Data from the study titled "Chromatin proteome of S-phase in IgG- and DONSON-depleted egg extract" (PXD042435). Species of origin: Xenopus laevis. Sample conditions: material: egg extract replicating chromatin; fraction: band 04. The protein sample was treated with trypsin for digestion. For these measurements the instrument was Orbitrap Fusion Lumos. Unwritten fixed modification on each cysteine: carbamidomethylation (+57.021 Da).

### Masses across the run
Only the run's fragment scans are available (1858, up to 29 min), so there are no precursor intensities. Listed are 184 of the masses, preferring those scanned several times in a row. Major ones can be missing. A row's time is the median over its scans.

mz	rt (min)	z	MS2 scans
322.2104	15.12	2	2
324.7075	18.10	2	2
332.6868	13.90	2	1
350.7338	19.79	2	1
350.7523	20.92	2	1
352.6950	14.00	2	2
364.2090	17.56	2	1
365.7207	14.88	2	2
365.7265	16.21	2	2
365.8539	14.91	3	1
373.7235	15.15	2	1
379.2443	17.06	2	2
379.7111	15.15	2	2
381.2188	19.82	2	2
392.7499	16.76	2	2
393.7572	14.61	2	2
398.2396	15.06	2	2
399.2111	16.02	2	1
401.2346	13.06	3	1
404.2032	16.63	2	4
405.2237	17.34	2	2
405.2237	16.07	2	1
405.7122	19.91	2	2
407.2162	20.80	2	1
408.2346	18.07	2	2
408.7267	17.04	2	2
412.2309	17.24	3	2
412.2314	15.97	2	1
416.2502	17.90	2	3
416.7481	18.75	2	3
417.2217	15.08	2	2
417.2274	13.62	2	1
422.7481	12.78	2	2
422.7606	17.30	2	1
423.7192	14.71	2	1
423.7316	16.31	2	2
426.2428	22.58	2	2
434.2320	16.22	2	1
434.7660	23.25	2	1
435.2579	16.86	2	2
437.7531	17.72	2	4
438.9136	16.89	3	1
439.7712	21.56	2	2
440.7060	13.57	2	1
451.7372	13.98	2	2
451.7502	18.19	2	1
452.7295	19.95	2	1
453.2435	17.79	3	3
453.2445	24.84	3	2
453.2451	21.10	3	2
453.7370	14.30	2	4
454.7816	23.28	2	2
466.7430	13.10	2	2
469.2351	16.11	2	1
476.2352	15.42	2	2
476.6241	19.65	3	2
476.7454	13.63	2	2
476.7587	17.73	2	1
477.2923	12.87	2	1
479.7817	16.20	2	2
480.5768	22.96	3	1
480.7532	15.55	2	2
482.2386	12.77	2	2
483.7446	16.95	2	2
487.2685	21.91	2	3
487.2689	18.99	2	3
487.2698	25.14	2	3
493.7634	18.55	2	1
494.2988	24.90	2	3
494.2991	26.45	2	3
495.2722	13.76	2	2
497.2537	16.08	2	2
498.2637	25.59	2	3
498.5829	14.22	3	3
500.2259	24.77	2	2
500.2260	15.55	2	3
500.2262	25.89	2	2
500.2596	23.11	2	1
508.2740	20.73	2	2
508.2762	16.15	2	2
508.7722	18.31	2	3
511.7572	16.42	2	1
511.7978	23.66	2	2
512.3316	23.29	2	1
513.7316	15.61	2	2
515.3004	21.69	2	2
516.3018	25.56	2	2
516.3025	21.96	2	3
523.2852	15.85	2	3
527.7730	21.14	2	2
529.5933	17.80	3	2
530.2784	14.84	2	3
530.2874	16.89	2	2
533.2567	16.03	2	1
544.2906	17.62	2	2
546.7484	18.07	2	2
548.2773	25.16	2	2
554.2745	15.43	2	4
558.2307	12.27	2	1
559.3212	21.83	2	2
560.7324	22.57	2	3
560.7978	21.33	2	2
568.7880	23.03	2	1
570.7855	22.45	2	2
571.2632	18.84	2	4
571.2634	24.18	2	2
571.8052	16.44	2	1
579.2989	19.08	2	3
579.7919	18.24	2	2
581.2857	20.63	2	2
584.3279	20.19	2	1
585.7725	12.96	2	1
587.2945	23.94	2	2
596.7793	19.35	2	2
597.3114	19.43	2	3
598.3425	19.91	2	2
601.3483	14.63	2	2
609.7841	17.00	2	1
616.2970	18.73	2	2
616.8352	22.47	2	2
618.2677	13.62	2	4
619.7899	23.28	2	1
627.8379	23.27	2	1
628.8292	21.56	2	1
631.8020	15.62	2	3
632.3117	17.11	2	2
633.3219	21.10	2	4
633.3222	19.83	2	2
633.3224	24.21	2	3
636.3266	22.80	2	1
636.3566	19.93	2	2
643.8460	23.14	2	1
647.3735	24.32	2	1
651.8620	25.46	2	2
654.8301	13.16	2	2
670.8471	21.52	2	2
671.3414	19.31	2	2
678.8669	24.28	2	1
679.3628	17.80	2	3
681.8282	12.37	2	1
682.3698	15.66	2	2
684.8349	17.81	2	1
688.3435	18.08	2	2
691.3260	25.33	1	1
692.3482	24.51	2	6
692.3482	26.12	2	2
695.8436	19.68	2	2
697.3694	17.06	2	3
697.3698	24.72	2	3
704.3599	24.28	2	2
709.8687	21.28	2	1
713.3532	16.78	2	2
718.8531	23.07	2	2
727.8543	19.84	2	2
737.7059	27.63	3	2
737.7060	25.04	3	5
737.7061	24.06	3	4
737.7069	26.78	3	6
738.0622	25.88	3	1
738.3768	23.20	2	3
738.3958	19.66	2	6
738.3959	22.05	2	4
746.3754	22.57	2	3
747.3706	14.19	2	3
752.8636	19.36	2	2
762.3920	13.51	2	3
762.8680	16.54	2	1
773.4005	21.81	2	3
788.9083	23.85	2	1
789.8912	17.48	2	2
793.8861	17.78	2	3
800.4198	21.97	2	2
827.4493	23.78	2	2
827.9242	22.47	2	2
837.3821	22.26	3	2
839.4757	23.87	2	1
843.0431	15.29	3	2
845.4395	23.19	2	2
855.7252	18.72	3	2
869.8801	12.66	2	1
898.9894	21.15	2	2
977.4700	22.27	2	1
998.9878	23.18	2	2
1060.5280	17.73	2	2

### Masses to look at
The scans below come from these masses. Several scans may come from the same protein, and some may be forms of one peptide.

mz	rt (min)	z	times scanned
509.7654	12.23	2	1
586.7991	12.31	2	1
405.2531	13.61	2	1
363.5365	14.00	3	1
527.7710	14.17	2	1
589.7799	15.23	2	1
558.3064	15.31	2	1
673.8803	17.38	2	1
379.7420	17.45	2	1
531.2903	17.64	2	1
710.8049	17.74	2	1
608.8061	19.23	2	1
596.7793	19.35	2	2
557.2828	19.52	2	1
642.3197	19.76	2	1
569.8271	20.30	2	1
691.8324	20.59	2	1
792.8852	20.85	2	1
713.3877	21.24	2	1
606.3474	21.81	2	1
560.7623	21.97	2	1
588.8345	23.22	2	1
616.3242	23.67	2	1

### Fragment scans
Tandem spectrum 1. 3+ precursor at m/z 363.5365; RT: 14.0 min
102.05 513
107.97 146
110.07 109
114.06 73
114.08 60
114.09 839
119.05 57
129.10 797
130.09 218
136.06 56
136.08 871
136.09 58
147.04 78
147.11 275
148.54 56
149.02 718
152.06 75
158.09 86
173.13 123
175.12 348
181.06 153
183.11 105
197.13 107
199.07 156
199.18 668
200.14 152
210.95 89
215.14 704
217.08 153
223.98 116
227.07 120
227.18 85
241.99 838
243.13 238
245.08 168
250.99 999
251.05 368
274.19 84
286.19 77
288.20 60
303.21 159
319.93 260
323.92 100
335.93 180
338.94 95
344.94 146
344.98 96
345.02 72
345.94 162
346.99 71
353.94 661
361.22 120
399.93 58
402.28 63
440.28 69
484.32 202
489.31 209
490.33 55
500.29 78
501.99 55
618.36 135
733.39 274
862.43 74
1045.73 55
Best match: LLEDESVRK (secure)
Source protein: Bifunctional 3'-5' exonuclease/ATP-dependent helicase WRN (wrn, O93530)
Peaks accounted for: 147.11 is y1+; 303.21 is y2+; 402.28 is y3+; 489.31 is y4+; 618.36 is y5+; 733.39 is y6+; 862.43 is y7+; 227.18 is b2+; 129.10 is y1-H2O+; 130.09 is y1-NH3+; 286.19 is y2-NH3+; 199.18 is a2+; 102.05 is imm E

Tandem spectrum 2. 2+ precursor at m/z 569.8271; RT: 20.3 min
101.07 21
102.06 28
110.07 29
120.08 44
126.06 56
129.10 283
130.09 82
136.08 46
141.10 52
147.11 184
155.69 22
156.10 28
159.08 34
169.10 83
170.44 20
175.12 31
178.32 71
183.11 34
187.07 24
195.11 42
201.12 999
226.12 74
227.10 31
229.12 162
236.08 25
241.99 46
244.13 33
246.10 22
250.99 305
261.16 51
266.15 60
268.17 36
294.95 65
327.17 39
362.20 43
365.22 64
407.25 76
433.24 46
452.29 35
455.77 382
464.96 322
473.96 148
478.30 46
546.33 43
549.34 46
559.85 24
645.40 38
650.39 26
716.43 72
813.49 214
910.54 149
Best match: DIPPAVLATNK (secure)
Source protein: a variant or close relative of Bifunctional 3'-5' exonuclease/ATP-dependent helicase WRN (wrn, O93530)
Peaks accounted for: 147.11 is y1+; 261.16 is y2+; 362.20 is y3+; 433.24 is y4+; 546.33 is y5+; 645.40 is y6+; 716.43 is y7+; 813.49 is y8+; 407.25 is y8++; 910.54 is y9+; 455.77 is y9++; 229.12 is b2+; 129.10 is y1-H2O+; 130.09 is y1-NH3+; 244.13 is y2-NH3+; 201.12 is a2+; 141.10 is internal PA-CO; 169.10 is internal PA; 195.11 is internal PP; 266.15 is internal PPA; 268.17 is internal PAV; 365.22 is internal PPAV; 452.29 is internal PAVLA; 478.30 is internal PPAVL; 549.34 is internal PPAVLA

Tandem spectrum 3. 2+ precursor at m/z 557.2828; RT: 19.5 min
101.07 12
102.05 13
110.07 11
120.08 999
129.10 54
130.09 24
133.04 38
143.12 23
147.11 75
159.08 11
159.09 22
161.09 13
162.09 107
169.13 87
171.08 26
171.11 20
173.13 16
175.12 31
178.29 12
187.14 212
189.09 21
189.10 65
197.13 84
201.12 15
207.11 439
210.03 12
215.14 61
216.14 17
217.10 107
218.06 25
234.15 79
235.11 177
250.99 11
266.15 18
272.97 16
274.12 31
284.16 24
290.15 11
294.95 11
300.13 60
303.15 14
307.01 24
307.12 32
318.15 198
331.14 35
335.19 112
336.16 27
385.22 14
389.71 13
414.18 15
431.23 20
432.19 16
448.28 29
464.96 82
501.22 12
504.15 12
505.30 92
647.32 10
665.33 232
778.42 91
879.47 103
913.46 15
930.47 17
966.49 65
Best match: FSTICGLTSK (secure)
Source protein: Bifunctional 3'-5' exonuclease/ATP-dependent helicase WRN (wrn, O93530)
Peaks accounted for: 147.11 is y1+; 234.15 is y2+; 335.19 is y3+; 448.28 is y4+; 505.30 is y5+; 665.33 is y6+; 778.42 is y7+; 389.71 is y7++; 879.47 is y8+; 966.49 is y9+; 235.11 is b2+; 336.16 is b3+; 129.10 is y1-H2O+; 130.09 is y1-NH3+; 216.14 is y2-H2O+; 647.32 is y6-H2O+; 217.10 is b2-H2O+; 318.15 is b3-H2O+; 431.23 is b4-H2O+; 207.11 is a2+; 143.12 is internal GL-CO; 161.09 is internal ST-CO; 171.08 is internal ST-H2O; 171.11 is internal GL; 187.14 is internal TI-CO; 189.09 is internal ST; 197.13 is internal TI-H2O; 215.14 is internal TI; 218.06 is internal CG; 274.12 is internal IC; 331.14 is internal ICG; 432.19 is internal TICG; 120.08 is imm F; 133.04 is imm C(cam)

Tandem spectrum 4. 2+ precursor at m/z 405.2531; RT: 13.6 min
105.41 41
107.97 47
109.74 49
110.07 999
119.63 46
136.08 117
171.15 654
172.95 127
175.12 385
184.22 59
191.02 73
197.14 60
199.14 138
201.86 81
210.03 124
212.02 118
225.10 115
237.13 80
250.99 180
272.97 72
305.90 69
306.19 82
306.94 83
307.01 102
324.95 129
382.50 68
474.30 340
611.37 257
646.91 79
Best match: VVHSVLR (favoured)
Source protein: Bifunctional 3'-5' exonuclease/ATP-dependent helicase WRN (wrn, O93530), if the peptide is right
Peaks accounted for: 175.12 is y1+; 474.30 is y4+; 611.37 is y5+; 306.19 is y5++; 199.14 is b2+; 171.15 is a2+; 225.10 is internal HS; 237.13 is internal VH; 110.07 is imm H

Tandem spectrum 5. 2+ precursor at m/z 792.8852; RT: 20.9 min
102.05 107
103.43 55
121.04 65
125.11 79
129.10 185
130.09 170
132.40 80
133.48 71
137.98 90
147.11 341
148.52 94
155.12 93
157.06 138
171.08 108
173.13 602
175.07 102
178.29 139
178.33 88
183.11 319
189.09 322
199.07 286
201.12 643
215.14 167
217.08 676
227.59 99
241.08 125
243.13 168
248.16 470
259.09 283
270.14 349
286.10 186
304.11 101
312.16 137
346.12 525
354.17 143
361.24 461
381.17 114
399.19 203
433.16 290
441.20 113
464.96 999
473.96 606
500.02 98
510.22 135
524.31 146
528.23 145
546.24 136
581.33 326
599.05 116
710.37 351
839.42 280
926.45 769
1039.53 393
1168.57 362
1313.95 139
Best match: LSSEELSEEGYLTK (secure)
Source protein: DNA (cytosine-5)-methyltransferase (dnmt1, Q6GQH0)
Peaks accounted for: 147.11 is y1+; 248.16 is y2+; 361.24 is y3+; 581.33 is y5+; 710.37 is y6+; 839.42 is y7+; 926.45 is y8+; 1039.53 is y9+; 1168.57 is y10+; 201.12 is b2+; 546.24 is b5+; 129.10 is y1-H2O+; 130.09 is y1-NH3+; 183.11 is b2-H2O+; 270.14 is b3-H2O+; 399.19 is b4-H2O+; 528.23 is b5-H2O+; 173.13 is a2+; 157.06 is internal SS-H2O; 175.07 is internal SS; 189.09 is internal SE-CO; 199.07 is internal SE-H2O; 215.14 is internal LT; 217.08 is internal SE; 241.08 is internal EE-H2O; 243.13 is internal EL; 259.09 is internal EE; 286.10 is internal SSE-H2O; 304.11 is internal SSE; 346.12 is internal SEE; 433.16 is internal SSEE; 102.05 is imm E

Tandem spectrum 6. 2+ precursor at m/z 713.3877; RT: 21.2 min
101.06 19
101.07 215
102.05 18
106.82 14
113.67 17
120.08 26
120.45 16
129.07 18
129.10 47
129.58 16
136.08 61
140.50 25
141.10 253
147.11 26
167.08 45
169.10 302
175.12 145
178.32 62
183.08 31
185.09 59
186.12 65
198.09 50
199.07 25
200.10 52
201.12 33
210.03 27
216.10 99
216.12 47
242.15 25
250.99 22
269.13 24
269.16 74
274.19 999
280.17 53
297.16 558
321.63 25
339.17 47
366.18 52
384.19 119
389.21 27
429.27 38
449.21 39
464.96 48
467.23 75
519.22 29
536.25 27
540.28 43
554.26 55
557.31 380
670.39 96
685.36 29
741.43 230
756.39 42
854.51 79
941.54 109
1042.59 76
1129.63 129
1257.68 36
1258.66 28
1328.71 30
Best match: PAQSTSLALPADVR (secure)
Source protein: DNA (cytosine-5)-methyltransferase (dnmt1, Q6GQH0)
Peaks accounted for: 175.12 is y1+; 274.19 is y2+; 389.21 is y3+; 557.31 is y5+; 670.39 is y6+; 741.43 is y7+; 854.51 is y8+; 941.54 is y9+; 1042.59 is y10+; 1129.63 is y11+; 1257.68 is y12+; 1328.71 is y13+; 169.10 is b2+; 297.16 is b3+; 384.19 is b4+; 685.36 is b7+; 756.39 is b8+; 540.28 is y5-NH3+; 366.18 is b4-H2O+; 467.23 is b5-H2O+; 554.26 is b6-H2O+; 141.10 is a2+; 269.16 is a3+; 198.09 is internal QS-H2O; 200.10 is internal AQ; 201.12 is internal SL; 216.10 is internal QS; 101.07 is imm Q

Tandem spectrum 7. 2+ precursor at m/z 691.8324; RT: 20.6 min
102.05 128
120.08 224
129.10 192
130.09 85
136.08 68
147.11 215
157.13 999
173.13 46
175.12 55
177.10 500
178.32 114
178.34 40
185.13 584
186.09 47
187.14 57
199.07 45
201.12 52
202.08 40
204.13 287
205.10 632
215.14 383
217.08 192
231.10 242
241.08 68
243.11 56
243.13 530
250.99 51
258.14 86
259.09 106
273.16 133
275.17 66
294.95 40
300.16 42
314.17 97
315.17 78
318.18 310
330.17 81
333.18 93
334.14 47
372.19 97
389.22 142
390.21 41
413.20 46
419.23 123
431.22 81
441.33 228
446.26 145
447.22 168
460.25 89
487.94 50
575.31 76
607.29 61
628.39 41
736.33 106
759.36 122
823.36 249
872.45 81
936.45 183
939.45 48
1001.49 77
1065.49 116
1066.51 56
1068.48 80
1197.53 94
Best match: GFIELSEM[Oxidation]ANQK (secure)
Source protein: Bifunctional 3'-5' exonuclease/ATP-dependent helicase WRN (wrn, O93530)
Peaks accounted for: 147.11 is y1+; 275.17 is y2+; 389.22 is y3+; 460.25 is y4+; 607.29 is y5+; 736.33 is y6+; 823.36 is y7+; 936.45 is y8+; 1065.49 is y9+; 205.10 is b2+; 318.18 is b3+; 447.22 is b4+; 129.10 is y1-H2O+; 130.09 is y1-NH3+; 258.14 is y2-NH3+; 372.19 is y3-NH3+; 759.36 is y7-CH4SO+; 872.45 is y8-CH4SO+; 1001.49 is y9-CH4SO+; 177.10 is a2+; 419.23 is a4+; 330.17 is internal ELS; 102.05 is imm E; 120.08 is imm F

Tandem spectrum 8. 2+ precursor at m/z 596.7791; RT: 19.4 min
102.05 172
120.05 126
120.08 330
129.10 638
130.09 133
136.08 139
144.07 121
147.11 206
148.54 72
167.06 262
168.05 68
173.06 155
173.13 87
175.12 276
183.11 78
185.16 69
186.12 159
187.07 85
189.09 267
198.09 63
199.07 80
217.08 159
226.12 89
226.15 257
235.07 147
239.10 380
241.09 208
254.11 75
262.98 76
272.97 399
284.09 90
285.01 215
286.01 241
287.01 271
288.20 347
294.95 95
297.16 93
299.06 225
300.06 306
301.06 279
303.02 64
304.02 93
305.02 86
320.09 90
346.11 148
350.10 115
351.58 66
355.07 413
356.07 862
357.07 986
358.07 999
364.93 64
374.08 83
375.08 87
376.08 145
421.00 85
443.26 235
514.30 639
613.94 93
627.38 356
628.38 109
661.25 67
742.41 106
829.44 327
Best match: DTM[Oxidation]SDLPEIR (secure)
Source protein: DNA (cytosine-5)-methyltransferase (dnmt1, Q6GQH0)
Peaks accounted for: 175.12 is y1+; 288.20 is y2+; 514.30 is y4+; 627.38 is y5+; 742.41 is y6+; 829.44 is y7+; 217.08 is b2+; 199.07 is b2-H2O+; 346.11 is b3-H2O+; 661.25 is b6-H2O+; 189.09 is a2+; 350.10 is internal M[Oxidation]SD; 102.05 is imm E

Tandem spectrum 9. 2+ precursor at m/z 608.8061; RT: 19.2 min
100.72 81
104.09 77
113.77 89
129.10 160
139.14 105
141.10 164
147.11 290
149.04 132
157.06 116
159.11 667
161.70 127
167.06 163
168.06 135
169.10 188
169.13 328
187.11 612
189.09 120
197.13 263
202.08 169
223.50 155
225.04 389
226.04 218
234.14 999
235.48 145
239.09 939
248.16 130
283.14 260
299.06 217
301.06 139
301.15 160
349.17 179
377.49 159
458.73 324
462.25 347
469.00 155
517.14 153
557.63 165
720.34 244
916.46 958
Best match: VSNPVEELDSK (secure)
Source protein: DNA (cytosine-5)-methyltransferase (dnmt1, Q6GQH0)
Peaks accounted for: 147.11 is y1+; 234.14 is y2+; 349.17 is y3+; 462.25 is y4+; 720.34 is y6+; 916.46 is y8+; 458.73 is y8++; 187.11 is b2+; 301.15 is b3+; 129.10 is y1-H2O+; 169.10 is b2-H2O+; 283.14 is b3-H2O+; 159.11 is a2+; 169.13 is internal PV-CO; 197.13 is internal PV; 202.08 is internal SN

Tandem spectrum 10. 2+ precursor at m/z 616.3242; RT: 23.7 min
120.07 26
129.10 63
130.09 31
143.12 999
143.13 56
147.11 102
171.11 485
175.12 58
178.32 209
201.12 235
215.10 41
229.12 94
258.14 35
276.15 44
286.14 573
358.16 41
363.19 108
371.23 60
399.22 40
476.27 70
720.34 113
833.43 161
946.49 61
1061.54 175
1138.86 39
Best match: AVDILEDLSEK (secure)
Source protein: Bifunctional 3'-5' exonuclease/ATP-dependent helicase WRN (wrn, O93530)
Peaks accounted for: 147.11 is y1+; 276.15 is y2+; 363.19 is y3+; 476.27 is y4+; 720.34 is y6+; 833.43 is y7+; 1061.54 is y9+; 171.11 is b2+; 286.14 is b3+; 399.22 is b4+; 129.10 is y1-H2O+; 130.09 is y1-NH3+; 143.12 is a2+; 258.14 is a3+; 371.23 is a4+; 201.12 is internal LS; 215.10 is internal VD; 229.12 is internal DI; 358.16 is internal LED

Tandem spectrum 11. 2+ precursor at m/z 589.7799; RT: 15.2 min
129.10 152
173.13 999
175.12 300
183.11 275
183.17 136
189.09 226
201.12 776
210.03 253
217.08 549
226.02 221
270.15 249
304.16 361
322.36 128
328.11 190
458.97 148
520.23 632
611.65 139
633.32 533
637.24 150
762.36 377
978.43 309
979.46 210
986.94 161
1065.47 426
Best match: LSSEELSEER (secure)
Source protein: a variant or close relative of DNA (cytosine-5)-methyltransferase (dnmt1, Q6GQH0)
Peaks accounted for: 175.12 is y1+; 304.16 is y2+; 520.23 is y4+; 633.32 is y5+; 762.36 is y6+; 978.43 is y8+; 1065.47 is y9+; 201.12 is b2+; 183.11 is b2-H2O+; 270.15 is b3-H2O+; 173.13 is a2+; 189.09 is internal SE-CO; 217.08 is internal SE

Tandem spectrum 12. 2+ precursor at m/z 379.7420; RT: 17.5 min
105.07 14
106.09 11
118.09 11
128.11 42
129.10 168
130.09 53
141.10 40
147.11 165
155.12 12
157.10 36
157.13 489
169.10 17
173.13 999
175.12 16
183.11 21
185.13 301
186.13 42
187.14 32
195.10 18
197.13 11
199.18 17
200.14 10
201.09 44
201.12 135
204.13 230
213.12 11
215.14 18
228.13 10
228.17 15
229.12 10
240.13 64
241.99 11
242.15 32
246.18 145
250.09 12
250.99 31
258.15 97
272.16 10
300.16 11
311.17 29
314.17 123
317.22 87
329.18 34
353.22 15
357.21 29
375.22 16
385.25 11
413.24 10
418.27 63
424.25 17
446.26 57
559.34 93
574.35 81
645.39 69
Best match: LAGVTLGK (uncertain) / IAGISLGK (outside chance) / LAKEGLK (outside chance)
Different peptides fit this precursor.
Source protein: DNA (cytosine-5)-methyltransferase (dnmt1, Q6GQH0), if the peptide is right
Peaks accounted for (first sequence): 147.11 is y1+; 204.13 is y2+; 317.22 is y3+; 418.27 is y4+; 574.35 is y6+; 645.39 is y7+; 185.13 is b2+; 242.15 is b3+; 129.10 is y1-H2O+; 130.09 is y1-NH3+; 186.13 is y2-H2O+; 201.12 is y4-NH3++; 424.25 is b5-H2O+; 157.13 is a2+; 157.10 is internal GV; 187.14 is internal TL-CO; 197.13 is internal TL-H2O; 215.14 is internal TL; 228.13 is internal AGV; 240.13 is internal GVT-H2O; 258.15 is internal GVT; 272.16 is internal TLG; 329.18 is internal AGVT

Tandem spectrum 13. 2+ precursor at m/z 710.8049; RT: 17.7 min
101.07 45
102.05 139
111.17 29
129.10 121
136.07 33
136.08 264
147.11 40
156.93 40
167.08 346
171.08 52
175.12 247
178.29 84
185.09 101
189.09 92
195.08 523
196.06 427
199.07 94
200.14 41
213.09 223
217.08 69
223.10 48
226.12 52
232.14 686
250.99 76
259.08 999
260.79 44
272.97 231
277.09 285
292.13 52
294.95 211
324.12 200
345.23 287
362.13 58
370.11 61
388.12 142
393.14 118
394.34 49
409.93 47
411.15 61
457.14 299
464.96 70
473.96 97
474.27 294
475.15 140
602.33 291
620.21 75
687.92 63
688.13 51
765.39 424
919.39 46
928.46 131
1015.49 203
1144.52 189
Best match: EM[Oxidation]ESYYQEIGR (secure)
Source protein: Bifunctional 3'-5' exonuclease/ATP-dependent helicase WRN (wrn, O93530)
Peaks accounted for: 175.12 is y1+; 232.14 is y2+; 345.23 is y3+; 474.27 is y4+; 602.33 is y5+; 765.39 is y6+; 928.46 is y7+; 1015.49 is y8+; 1144.52 is y9+; 277.09 is b2+; 213.09 is b2-CH4SO+; 259.08 is b2-H2O+; 388.12 is b3-H2O+; 475.15 is b4-H2O+; 102.05 is a1+; 189.09 is internal ES-CO; 199.07 is internal ES-H2O; 217.08 is internal ES; 101.07 is imm Q; 136.08 is imm Y

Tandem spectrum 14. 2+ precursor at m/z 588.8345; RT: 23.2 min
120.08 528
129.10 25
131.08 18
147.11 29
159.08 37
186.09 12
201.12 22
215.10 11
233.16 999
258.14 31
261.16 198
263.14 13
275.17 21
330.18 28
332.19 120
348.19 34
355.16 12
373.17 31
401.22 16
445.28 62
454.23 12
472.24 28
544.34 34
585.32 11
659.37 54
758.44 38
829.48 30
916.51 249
Best match: FISAVDVLGQK (secure)
Source protein: Bifunctional 3'-5' exonuclease/ATP-dependent helicase WRN (wrn, O93530)
Peaks accounted for: 147.11 is y1+; 275.17 is y2+; 332.19 is y3+; 445.28 is y4+; 544.34 is y5+; 659.37 is y6+; 758.44 is y7+; 829.48 is y8+; 916.51 is y9+; 261.16 is b2+; 348.19 is b3+; 129.10 is y1-H2O+; 258.14 is y2-NH3+; 330.18 is b3-H2O+; 401.22 is b4-H2O+; 233.16 is a2+; 131.08 is internal SA-CO; 159.08 is internal SA; 186.09 is internal GQ; 201.12 is internal IS; 215.10 is internal VD; 373.17 is internal SAVD; 120.08 is imm F

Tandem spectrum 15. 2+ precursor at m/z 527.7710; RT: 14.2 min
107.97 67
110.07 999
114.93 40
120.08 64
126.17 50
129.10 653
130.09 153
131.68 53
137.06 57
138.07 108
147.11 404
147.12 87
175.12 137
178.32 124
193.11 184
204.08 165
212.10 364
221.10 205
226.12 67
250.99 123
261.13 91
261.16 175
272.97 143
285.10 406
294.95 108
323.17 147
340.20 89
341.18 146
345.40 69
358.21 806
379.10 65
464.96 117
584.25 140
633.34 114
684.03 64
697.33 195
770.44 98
Best match: HM[Oxidation]LGEIPNK (secure)
Source protein: Bifunctional 3'-5' exonuclease/ATP-dependent helicase WRN (wrn, O93530)
Peaks accounted for: 147.11 is y1+; 261.16 is y2+; 358.21 is y3+; 770.44 is y7+; 285.10 is b2+; 584.25 is b5+; 697.33 is b6+; 129.10 is y1-H2O+; 130.09 is y1-NH3+; 340.20 is y3-H2O+; 341.18 is y3-NH3+; 221.10 is b2-CH4SO+; 212.10 is internal PN; 261.13 is internal M[Oxidation]L; 110.07 is imm H

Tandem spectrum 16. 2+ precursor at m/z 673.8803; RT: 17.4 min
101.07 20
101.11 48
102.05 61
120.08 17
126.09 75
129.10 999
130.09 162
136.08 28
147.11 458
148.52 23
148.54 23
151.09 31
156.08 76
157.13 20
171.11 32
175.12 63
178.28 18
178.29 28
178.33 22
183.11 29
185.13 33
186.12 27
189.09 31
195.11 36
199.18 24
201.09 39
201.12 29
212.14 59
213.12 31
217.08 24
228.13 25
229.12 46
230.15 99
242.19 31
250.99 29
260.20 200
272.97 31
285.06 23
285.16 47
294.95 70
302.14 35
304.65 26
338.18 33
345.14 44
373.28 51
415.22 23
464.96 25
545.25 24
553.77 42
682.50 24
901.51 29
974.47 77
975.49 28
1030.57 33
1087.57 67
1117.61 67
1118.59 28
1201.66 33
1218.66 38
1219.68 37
Best match: KTSEQVTAELIK (secure)
Source protein: Bifunctional 3'-5' exonuclease/ATP-dependent helicase WRN (wrn, O93530)
Peaks accounted for: 147.11 is y1+; 260.20 is y2+; 373.28 is y3+; 1030.57 is y9+; 1117.61 is y10+; 1218.66 is y11+; 230.15 is b2+; 974.47 is b9+; 1087.57 is b10+; 129.10 is y1-H2O+; 130.09 is y1-NH3+; 242.19 is y2-H2O+; 212.14 is b2-H2O+; 213.12 is b2-NH3+; 101.11 is a1+; 302.14 is internal TAE; 345.14 is internal SEQ; 415.22 is internal TAEL; 101.07 is imm Q; 102.05 is imm E

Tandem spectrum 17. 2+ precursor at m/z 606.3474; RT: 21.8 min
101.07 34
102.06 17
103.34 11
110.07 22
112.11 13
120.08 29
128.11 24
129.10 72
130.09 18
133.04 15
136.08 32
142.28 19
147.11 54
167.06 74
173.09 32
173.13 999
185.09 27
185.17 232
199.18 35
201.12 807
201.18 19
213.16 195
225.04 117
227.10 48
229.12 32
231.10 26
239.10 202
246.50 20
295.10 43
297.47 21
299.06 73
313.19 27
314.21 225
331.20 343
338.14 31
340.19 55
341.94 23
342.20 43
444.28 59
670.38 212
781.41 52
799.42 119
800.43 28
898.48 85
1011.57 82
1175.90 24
Best match: TVLVEPELPSK (secure)
Source protein: Centromere protein C (cenpc.L, C8YR60)
Peaks accounted for: 147.11 is y1+; 331.20 is y3+; 444.28 is y4+; 670.38 is y6+; 799.42 is y7+; 898.48 is y8+; 1011.57 is y9+; 201.12 is b2+; 314.21 is b3+; 129.10 is y1-H2O+; 130.09 is y1-NH3+; 313.19 is y3-H2O+; 781.41 is y7-H2O+; 173.13 is a2+; 185.09 is internal PS; 185.17 is internal VL-CO; 213.16 is internal VL; 227.10 is internal EP; 229.12 is internal VE; 340.19 is internal PEL; 342.20 is internal LVE; 102.06 is imm E

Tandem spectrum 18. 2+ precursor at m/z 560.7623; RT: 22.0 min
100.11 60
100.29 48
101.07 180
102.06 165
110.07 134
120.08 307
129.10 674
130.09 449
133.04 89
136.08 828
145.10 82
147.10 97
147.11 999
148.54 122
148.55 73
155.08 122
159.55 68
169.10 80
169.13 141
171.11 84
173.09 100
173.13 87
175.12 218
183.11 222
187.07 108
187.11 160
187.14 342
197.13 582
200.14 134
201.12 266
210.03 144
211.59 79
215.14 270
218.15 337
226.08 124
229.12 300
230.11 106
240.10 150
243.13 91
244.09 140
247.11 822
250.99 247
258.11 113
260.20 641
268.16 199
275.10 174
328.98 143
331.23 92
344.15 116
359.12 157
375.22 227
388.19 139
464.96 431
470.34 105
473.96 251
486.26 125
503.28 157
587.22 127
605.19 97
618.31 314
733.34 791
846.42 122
Best match: [Gln->pyro-Glu]-QYLDDQDLK (secure)
Source protein: a variant or close relative of DNA (cytosine-5)-methyltransferase (dnmt1, Q6GQH0)
Peaks accounted for: 147.11 is y1+; 260.20 is y2+; 375.22 is y3+; 503.28 is y4+; 618.31 is y5+; 733.34 is y6+; 846.42 is y7+; 275.10 is b2+; 388.19 is b3+; 129.10 is y1-H2O+; 130.09 is y1-NH3+; 486.26 is y4-NH3+; 247.11 is a2+; 201.12 is internal LD-CO; 229.12 is internal LD; 244.09 is internal DQ; 344.15 is internal LDD; 359.12 is internal DDQ; 101.07 is imm Q; 136.08 is imm Y

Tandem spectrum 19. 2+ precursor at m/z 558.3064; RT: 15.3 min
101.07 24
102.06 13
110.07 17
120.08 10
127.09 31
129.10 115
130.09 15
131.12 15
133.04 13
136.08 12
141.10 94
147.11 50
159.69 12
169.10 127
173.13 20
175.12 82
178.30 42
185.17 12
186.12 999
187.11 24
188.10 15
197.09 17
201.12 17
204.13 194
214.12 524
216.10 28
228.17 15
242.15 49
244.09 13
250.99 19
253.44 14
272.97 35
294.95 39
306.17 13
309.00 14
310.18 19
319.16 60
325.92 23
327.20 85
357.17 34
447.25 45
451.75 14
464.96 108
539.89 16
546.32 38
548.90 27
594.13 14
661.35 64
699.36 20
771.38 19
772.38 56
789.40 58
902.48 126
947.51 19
Best match: NVLQDVKDGK (secure)
Source protein: Bifunctional 3'-5' exonuclease/ATP-dependent helicase WRN (wrn, O93530)
Peaks accounted for: 147.11 is y1+; 204.13 is y2+; 319.16 is y3+; 447.25 is y4+; 546.32 is y5+; 661.35 is y6+; 789.40 is y7+; 902.48 is y8+; 451.75 is y8++; 214.12 is b2+; 327.20 is b3+; 129.10 is y1-H2O+; 130.09 is y1-NH3+; 187.11 is y2-NH3+; 772.38 is y7-NH3+; 197.09 is b2-NH3+; 310.18 is b3-NH3+; 186.12 is a2+; 216.10 is internal QD-CO; 228.17 is internal VK; 242.15 is internal LQ; 244.09 is internal QD; 357.17 is internal LQD; 101.07 is imm Q

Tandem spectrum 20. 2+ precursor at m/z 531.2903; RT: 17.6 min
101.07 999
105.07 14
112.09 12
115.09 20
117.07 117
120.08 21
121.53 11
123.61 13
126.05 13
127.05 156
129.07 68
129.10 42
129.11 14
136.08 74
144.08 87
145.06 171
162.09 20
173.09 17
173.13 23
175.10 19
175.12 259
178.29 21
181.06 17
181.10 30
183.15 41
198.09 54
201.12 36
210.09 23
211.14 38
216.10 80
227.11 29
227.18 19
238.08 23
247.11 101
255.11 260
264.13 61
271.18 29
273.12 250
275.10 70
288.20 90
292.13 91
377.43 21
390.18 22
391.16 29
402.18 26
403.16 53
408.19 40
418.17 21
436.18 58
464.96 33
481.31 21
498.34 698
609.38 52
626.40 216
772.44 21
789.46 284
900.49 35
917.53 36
Best match: GSQYQPILR (secure)
Source protein: DNA (cytosine-5)-methyltransferase (dnmt1, Q6GQH0)
Peaks accounted for: 175.12 is y1+; 288.20 is y2+; 498.34 is y4+; 626.40 is y5+; 789.46 is y6+; 917.53 is y7+; 145.06 is b2+; 273.12 is b3+; 436.18 is b4+; 271.18 is y2-NH3+; 481.31 is y4-NH3+; 609.38 is y5-NH3+; 772.44 is y6-NH3+; 900.49 is y7-NH3+; 127.05 is b2-H2O+; 255.11 is b3-H2O+; 418.17 is b4-H2O+; 117.07 is a2+; 408.19 is a4+; 183.15 is internal PI-CO; 198.09 is internal SQ-H2O; 211.14 is internal PI; 216.10 is internal SQ; 227.18 is internal IL; 264.13 is internal QY-CO; 292.13 is internal QY; 101.07 is imm Q; 112.09 is imm R-NH3; 129.11 is imm R; 136.08 is imm Y

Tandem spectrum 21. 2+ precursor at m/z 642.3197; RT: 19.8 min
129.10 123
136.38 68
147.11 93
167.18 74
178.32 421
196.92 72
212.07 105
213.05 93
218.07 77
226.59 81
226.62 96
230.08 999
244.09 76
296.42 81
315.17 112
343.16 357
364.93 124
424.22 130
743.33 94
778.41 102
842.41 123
Best match: DNLVVM[Oxidation]ATGYGK (secure)
Source protein: Bifunctional 3'-5' exonuclease/ATP-dependent helicase WRN (wrn, O93530)
Peaks accounted for: 147.11 is y1+; 424.22 is y4+; 743.33 is y7+; 842.41 is y8+; 230.08 is b2+; 343.16 is b3+; 129.10 is y1-H2O+; 778.41 is y8-CH4SO+; 212.07 is b2-H2O+; 213.05 is b2-NH3+; 315.17 is a3+

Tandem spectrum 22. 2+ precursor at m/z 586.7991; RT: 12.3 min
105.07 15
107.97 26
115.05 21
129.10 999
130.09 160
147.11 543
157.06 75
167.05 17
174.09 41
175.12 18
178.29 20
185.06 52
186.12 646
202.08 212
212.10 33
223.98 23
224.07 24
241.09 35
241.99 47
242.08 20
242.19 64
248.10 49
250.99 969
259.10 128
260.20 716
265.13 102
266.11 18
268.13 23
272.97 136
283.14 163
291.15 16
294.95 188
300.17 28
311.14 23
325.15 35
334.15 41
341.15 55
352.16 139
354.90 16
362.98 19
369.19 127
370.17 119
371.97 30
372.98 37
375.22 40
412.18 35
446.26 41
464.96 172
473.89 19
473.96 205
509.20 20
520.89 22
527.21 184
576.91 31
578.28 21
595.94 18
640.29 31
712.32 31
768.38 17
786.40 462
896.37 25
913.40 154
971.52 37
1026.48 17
Best match: SNGKPNEADIK (secure)
Source protein: DNA (cytosine-5)-methyltransferase (dnmt1, Q6GQH0)
Peaks accounted for: 147.11 is y1+; 260.20 is y2+; 375.22 is y3+; 446.26 is y4+; 786.40 is y7+; 971.52 is y9+; 202.08 is b2+; 259.10 is b3+; 913.40 is b9+; 1026.48 is b10+; 129.10 is y1-H2O+; 130.09 is y1-NH3+; 242.19 is y2-H2O+; 768.38 is y7-H2O+; 185.06 is b2-NH3+; 241.09 is b3-H2O+; 242.08 is b3-NH3+; 369.19 is b4-H2O+; 370.17 is b4-NH3+; 896.37 is b9-NH3+; 174.09 is a2+; 578.28 is precursor-NH3++; 300.17 is internal NGK; 341.15 is internal PNE; 412.18 is internal PNEA; 527.21 is internal PNEAD; 640.29 is internal PNEADI

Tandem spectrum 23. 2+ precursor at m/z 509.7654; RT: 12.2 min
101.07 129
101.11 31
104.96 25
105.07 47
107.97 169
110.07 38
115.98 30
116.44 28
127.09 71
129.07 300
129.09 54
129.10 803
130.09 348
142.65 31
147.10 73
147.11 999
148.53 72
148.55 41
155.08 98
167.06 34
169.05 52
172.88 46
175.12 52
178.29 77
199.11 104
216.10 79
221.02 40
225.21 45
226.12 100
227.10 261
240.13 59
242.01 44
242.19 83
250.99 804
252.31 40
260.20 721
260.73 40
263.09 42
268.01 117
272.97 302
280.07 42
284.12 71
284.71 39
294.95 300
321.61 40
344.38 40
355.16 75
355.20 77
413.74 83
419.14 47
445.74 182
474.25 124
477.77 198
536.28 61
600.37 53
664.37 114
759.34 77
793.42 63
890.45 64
Best match: AGPEKM[Oxidation]ELK (secure)
Source protein: Bifunctional 3'-5' exonuclease/ATP-dependent helicase WRN (wrn, O93530)
Peaks accounted for: 147.11 is y1+; 260.20 is y2+; 536.28 is y4+; 664.37 is y5+; 793.42 is y6+; 890.45 is y7+; 445.74 is y7++; 474.25 is y8++; 129.07 is b2+; 226.12 is b3+; 355.16 is b4+; 759.34 is b7+; 129.10 is y1-H2O+; 130.09 is y1-NH3+; 242.19 is y2-H2O+; 600.37 is y5-CH4SO+; 413.74 is y7-CH4SO++; 101.07 is a2+; 477.77 is precursor-CH4SO++; 127.09 is internal GP-CO; 155.08 is internal GP; 199.11 is internal PE-CO; 227.10 is internal PE; 284.12 is internal GPE; 101.11 is imm K

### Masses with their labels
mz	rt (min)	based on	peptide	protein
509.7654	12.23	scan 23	AGPEKM[Oxidation]ELK	wrn
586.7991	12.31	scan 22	SNGKPNEADIK	dnmt1
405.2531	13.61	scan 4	VVHSVLR (uncertain)	wrn, if the peptide is right
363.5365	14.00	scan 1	LLEDESVRK	wrn
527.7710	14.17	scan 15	HM[Oxidation]LGEIPNK	wrn
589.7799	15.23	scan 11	LSSEELSEER	a variant or close relative of dnmt1
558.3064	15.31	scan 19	NVLQDVKDGK	wrn
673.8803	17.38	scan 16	KTSEQVTAELIK	wrn
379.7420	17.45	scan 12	LAGVTLGK (uncertain)	dnmt1, if the peptide is right
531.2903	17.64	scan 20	GSQYQPILR	dnmt1
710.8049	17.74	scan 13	EM[Oxidation]ESYYQEIGR	wrn
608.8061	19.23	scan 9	VSNPVEELDSK	dnmt1
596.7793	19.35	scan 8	DTM[Oxidation]SDLPEIR	dnmt1
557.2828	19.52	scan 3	FSTICGLTSK	wrn
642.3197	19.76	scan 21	DNLVVM[Oxidation]ATGYGK	wrn
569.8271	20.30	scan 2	DIPPAVLATNK	a variant or close relative of wrn
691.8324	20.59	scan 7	GFIELSEM[Oxidation]ANQK	wrn
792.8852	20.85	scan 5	LSSEELSEEGYLTK	dnmt1
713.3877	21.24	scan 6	PAQSTSLALPADVR	dnmt1
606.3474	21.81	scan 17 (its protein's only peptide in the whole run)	TVLVEPELPSK	cenpc.L (rests on one peptide)
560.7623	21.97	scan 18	[Gln->pyro-Glu]-QYLDDQDLK	a variant or close relative of dnmt1
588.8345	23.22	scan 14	FISAVDVLGQK	wrn
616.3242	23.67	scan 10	AVDILEDLSEK	wrn

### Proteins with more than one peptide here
- Scans 1, 2, 3, 7, 10, 13, 14, 15, 16, 19, 21 and 23: 12 peptides of Bifunctional 3'-5' exonuclease/ATP-dependent helicase WRN (wrn, O93530) or of its close relatives. Scan 4 may belong here too.
- Scans 5, 6, 8, 9, 11, 18, 20 and 22: 8 peptides of DNA (cytosine-5)-methyltransferase (dnmt1, Q6GQH0) or of its close relatives. Scan 12 may belong here too.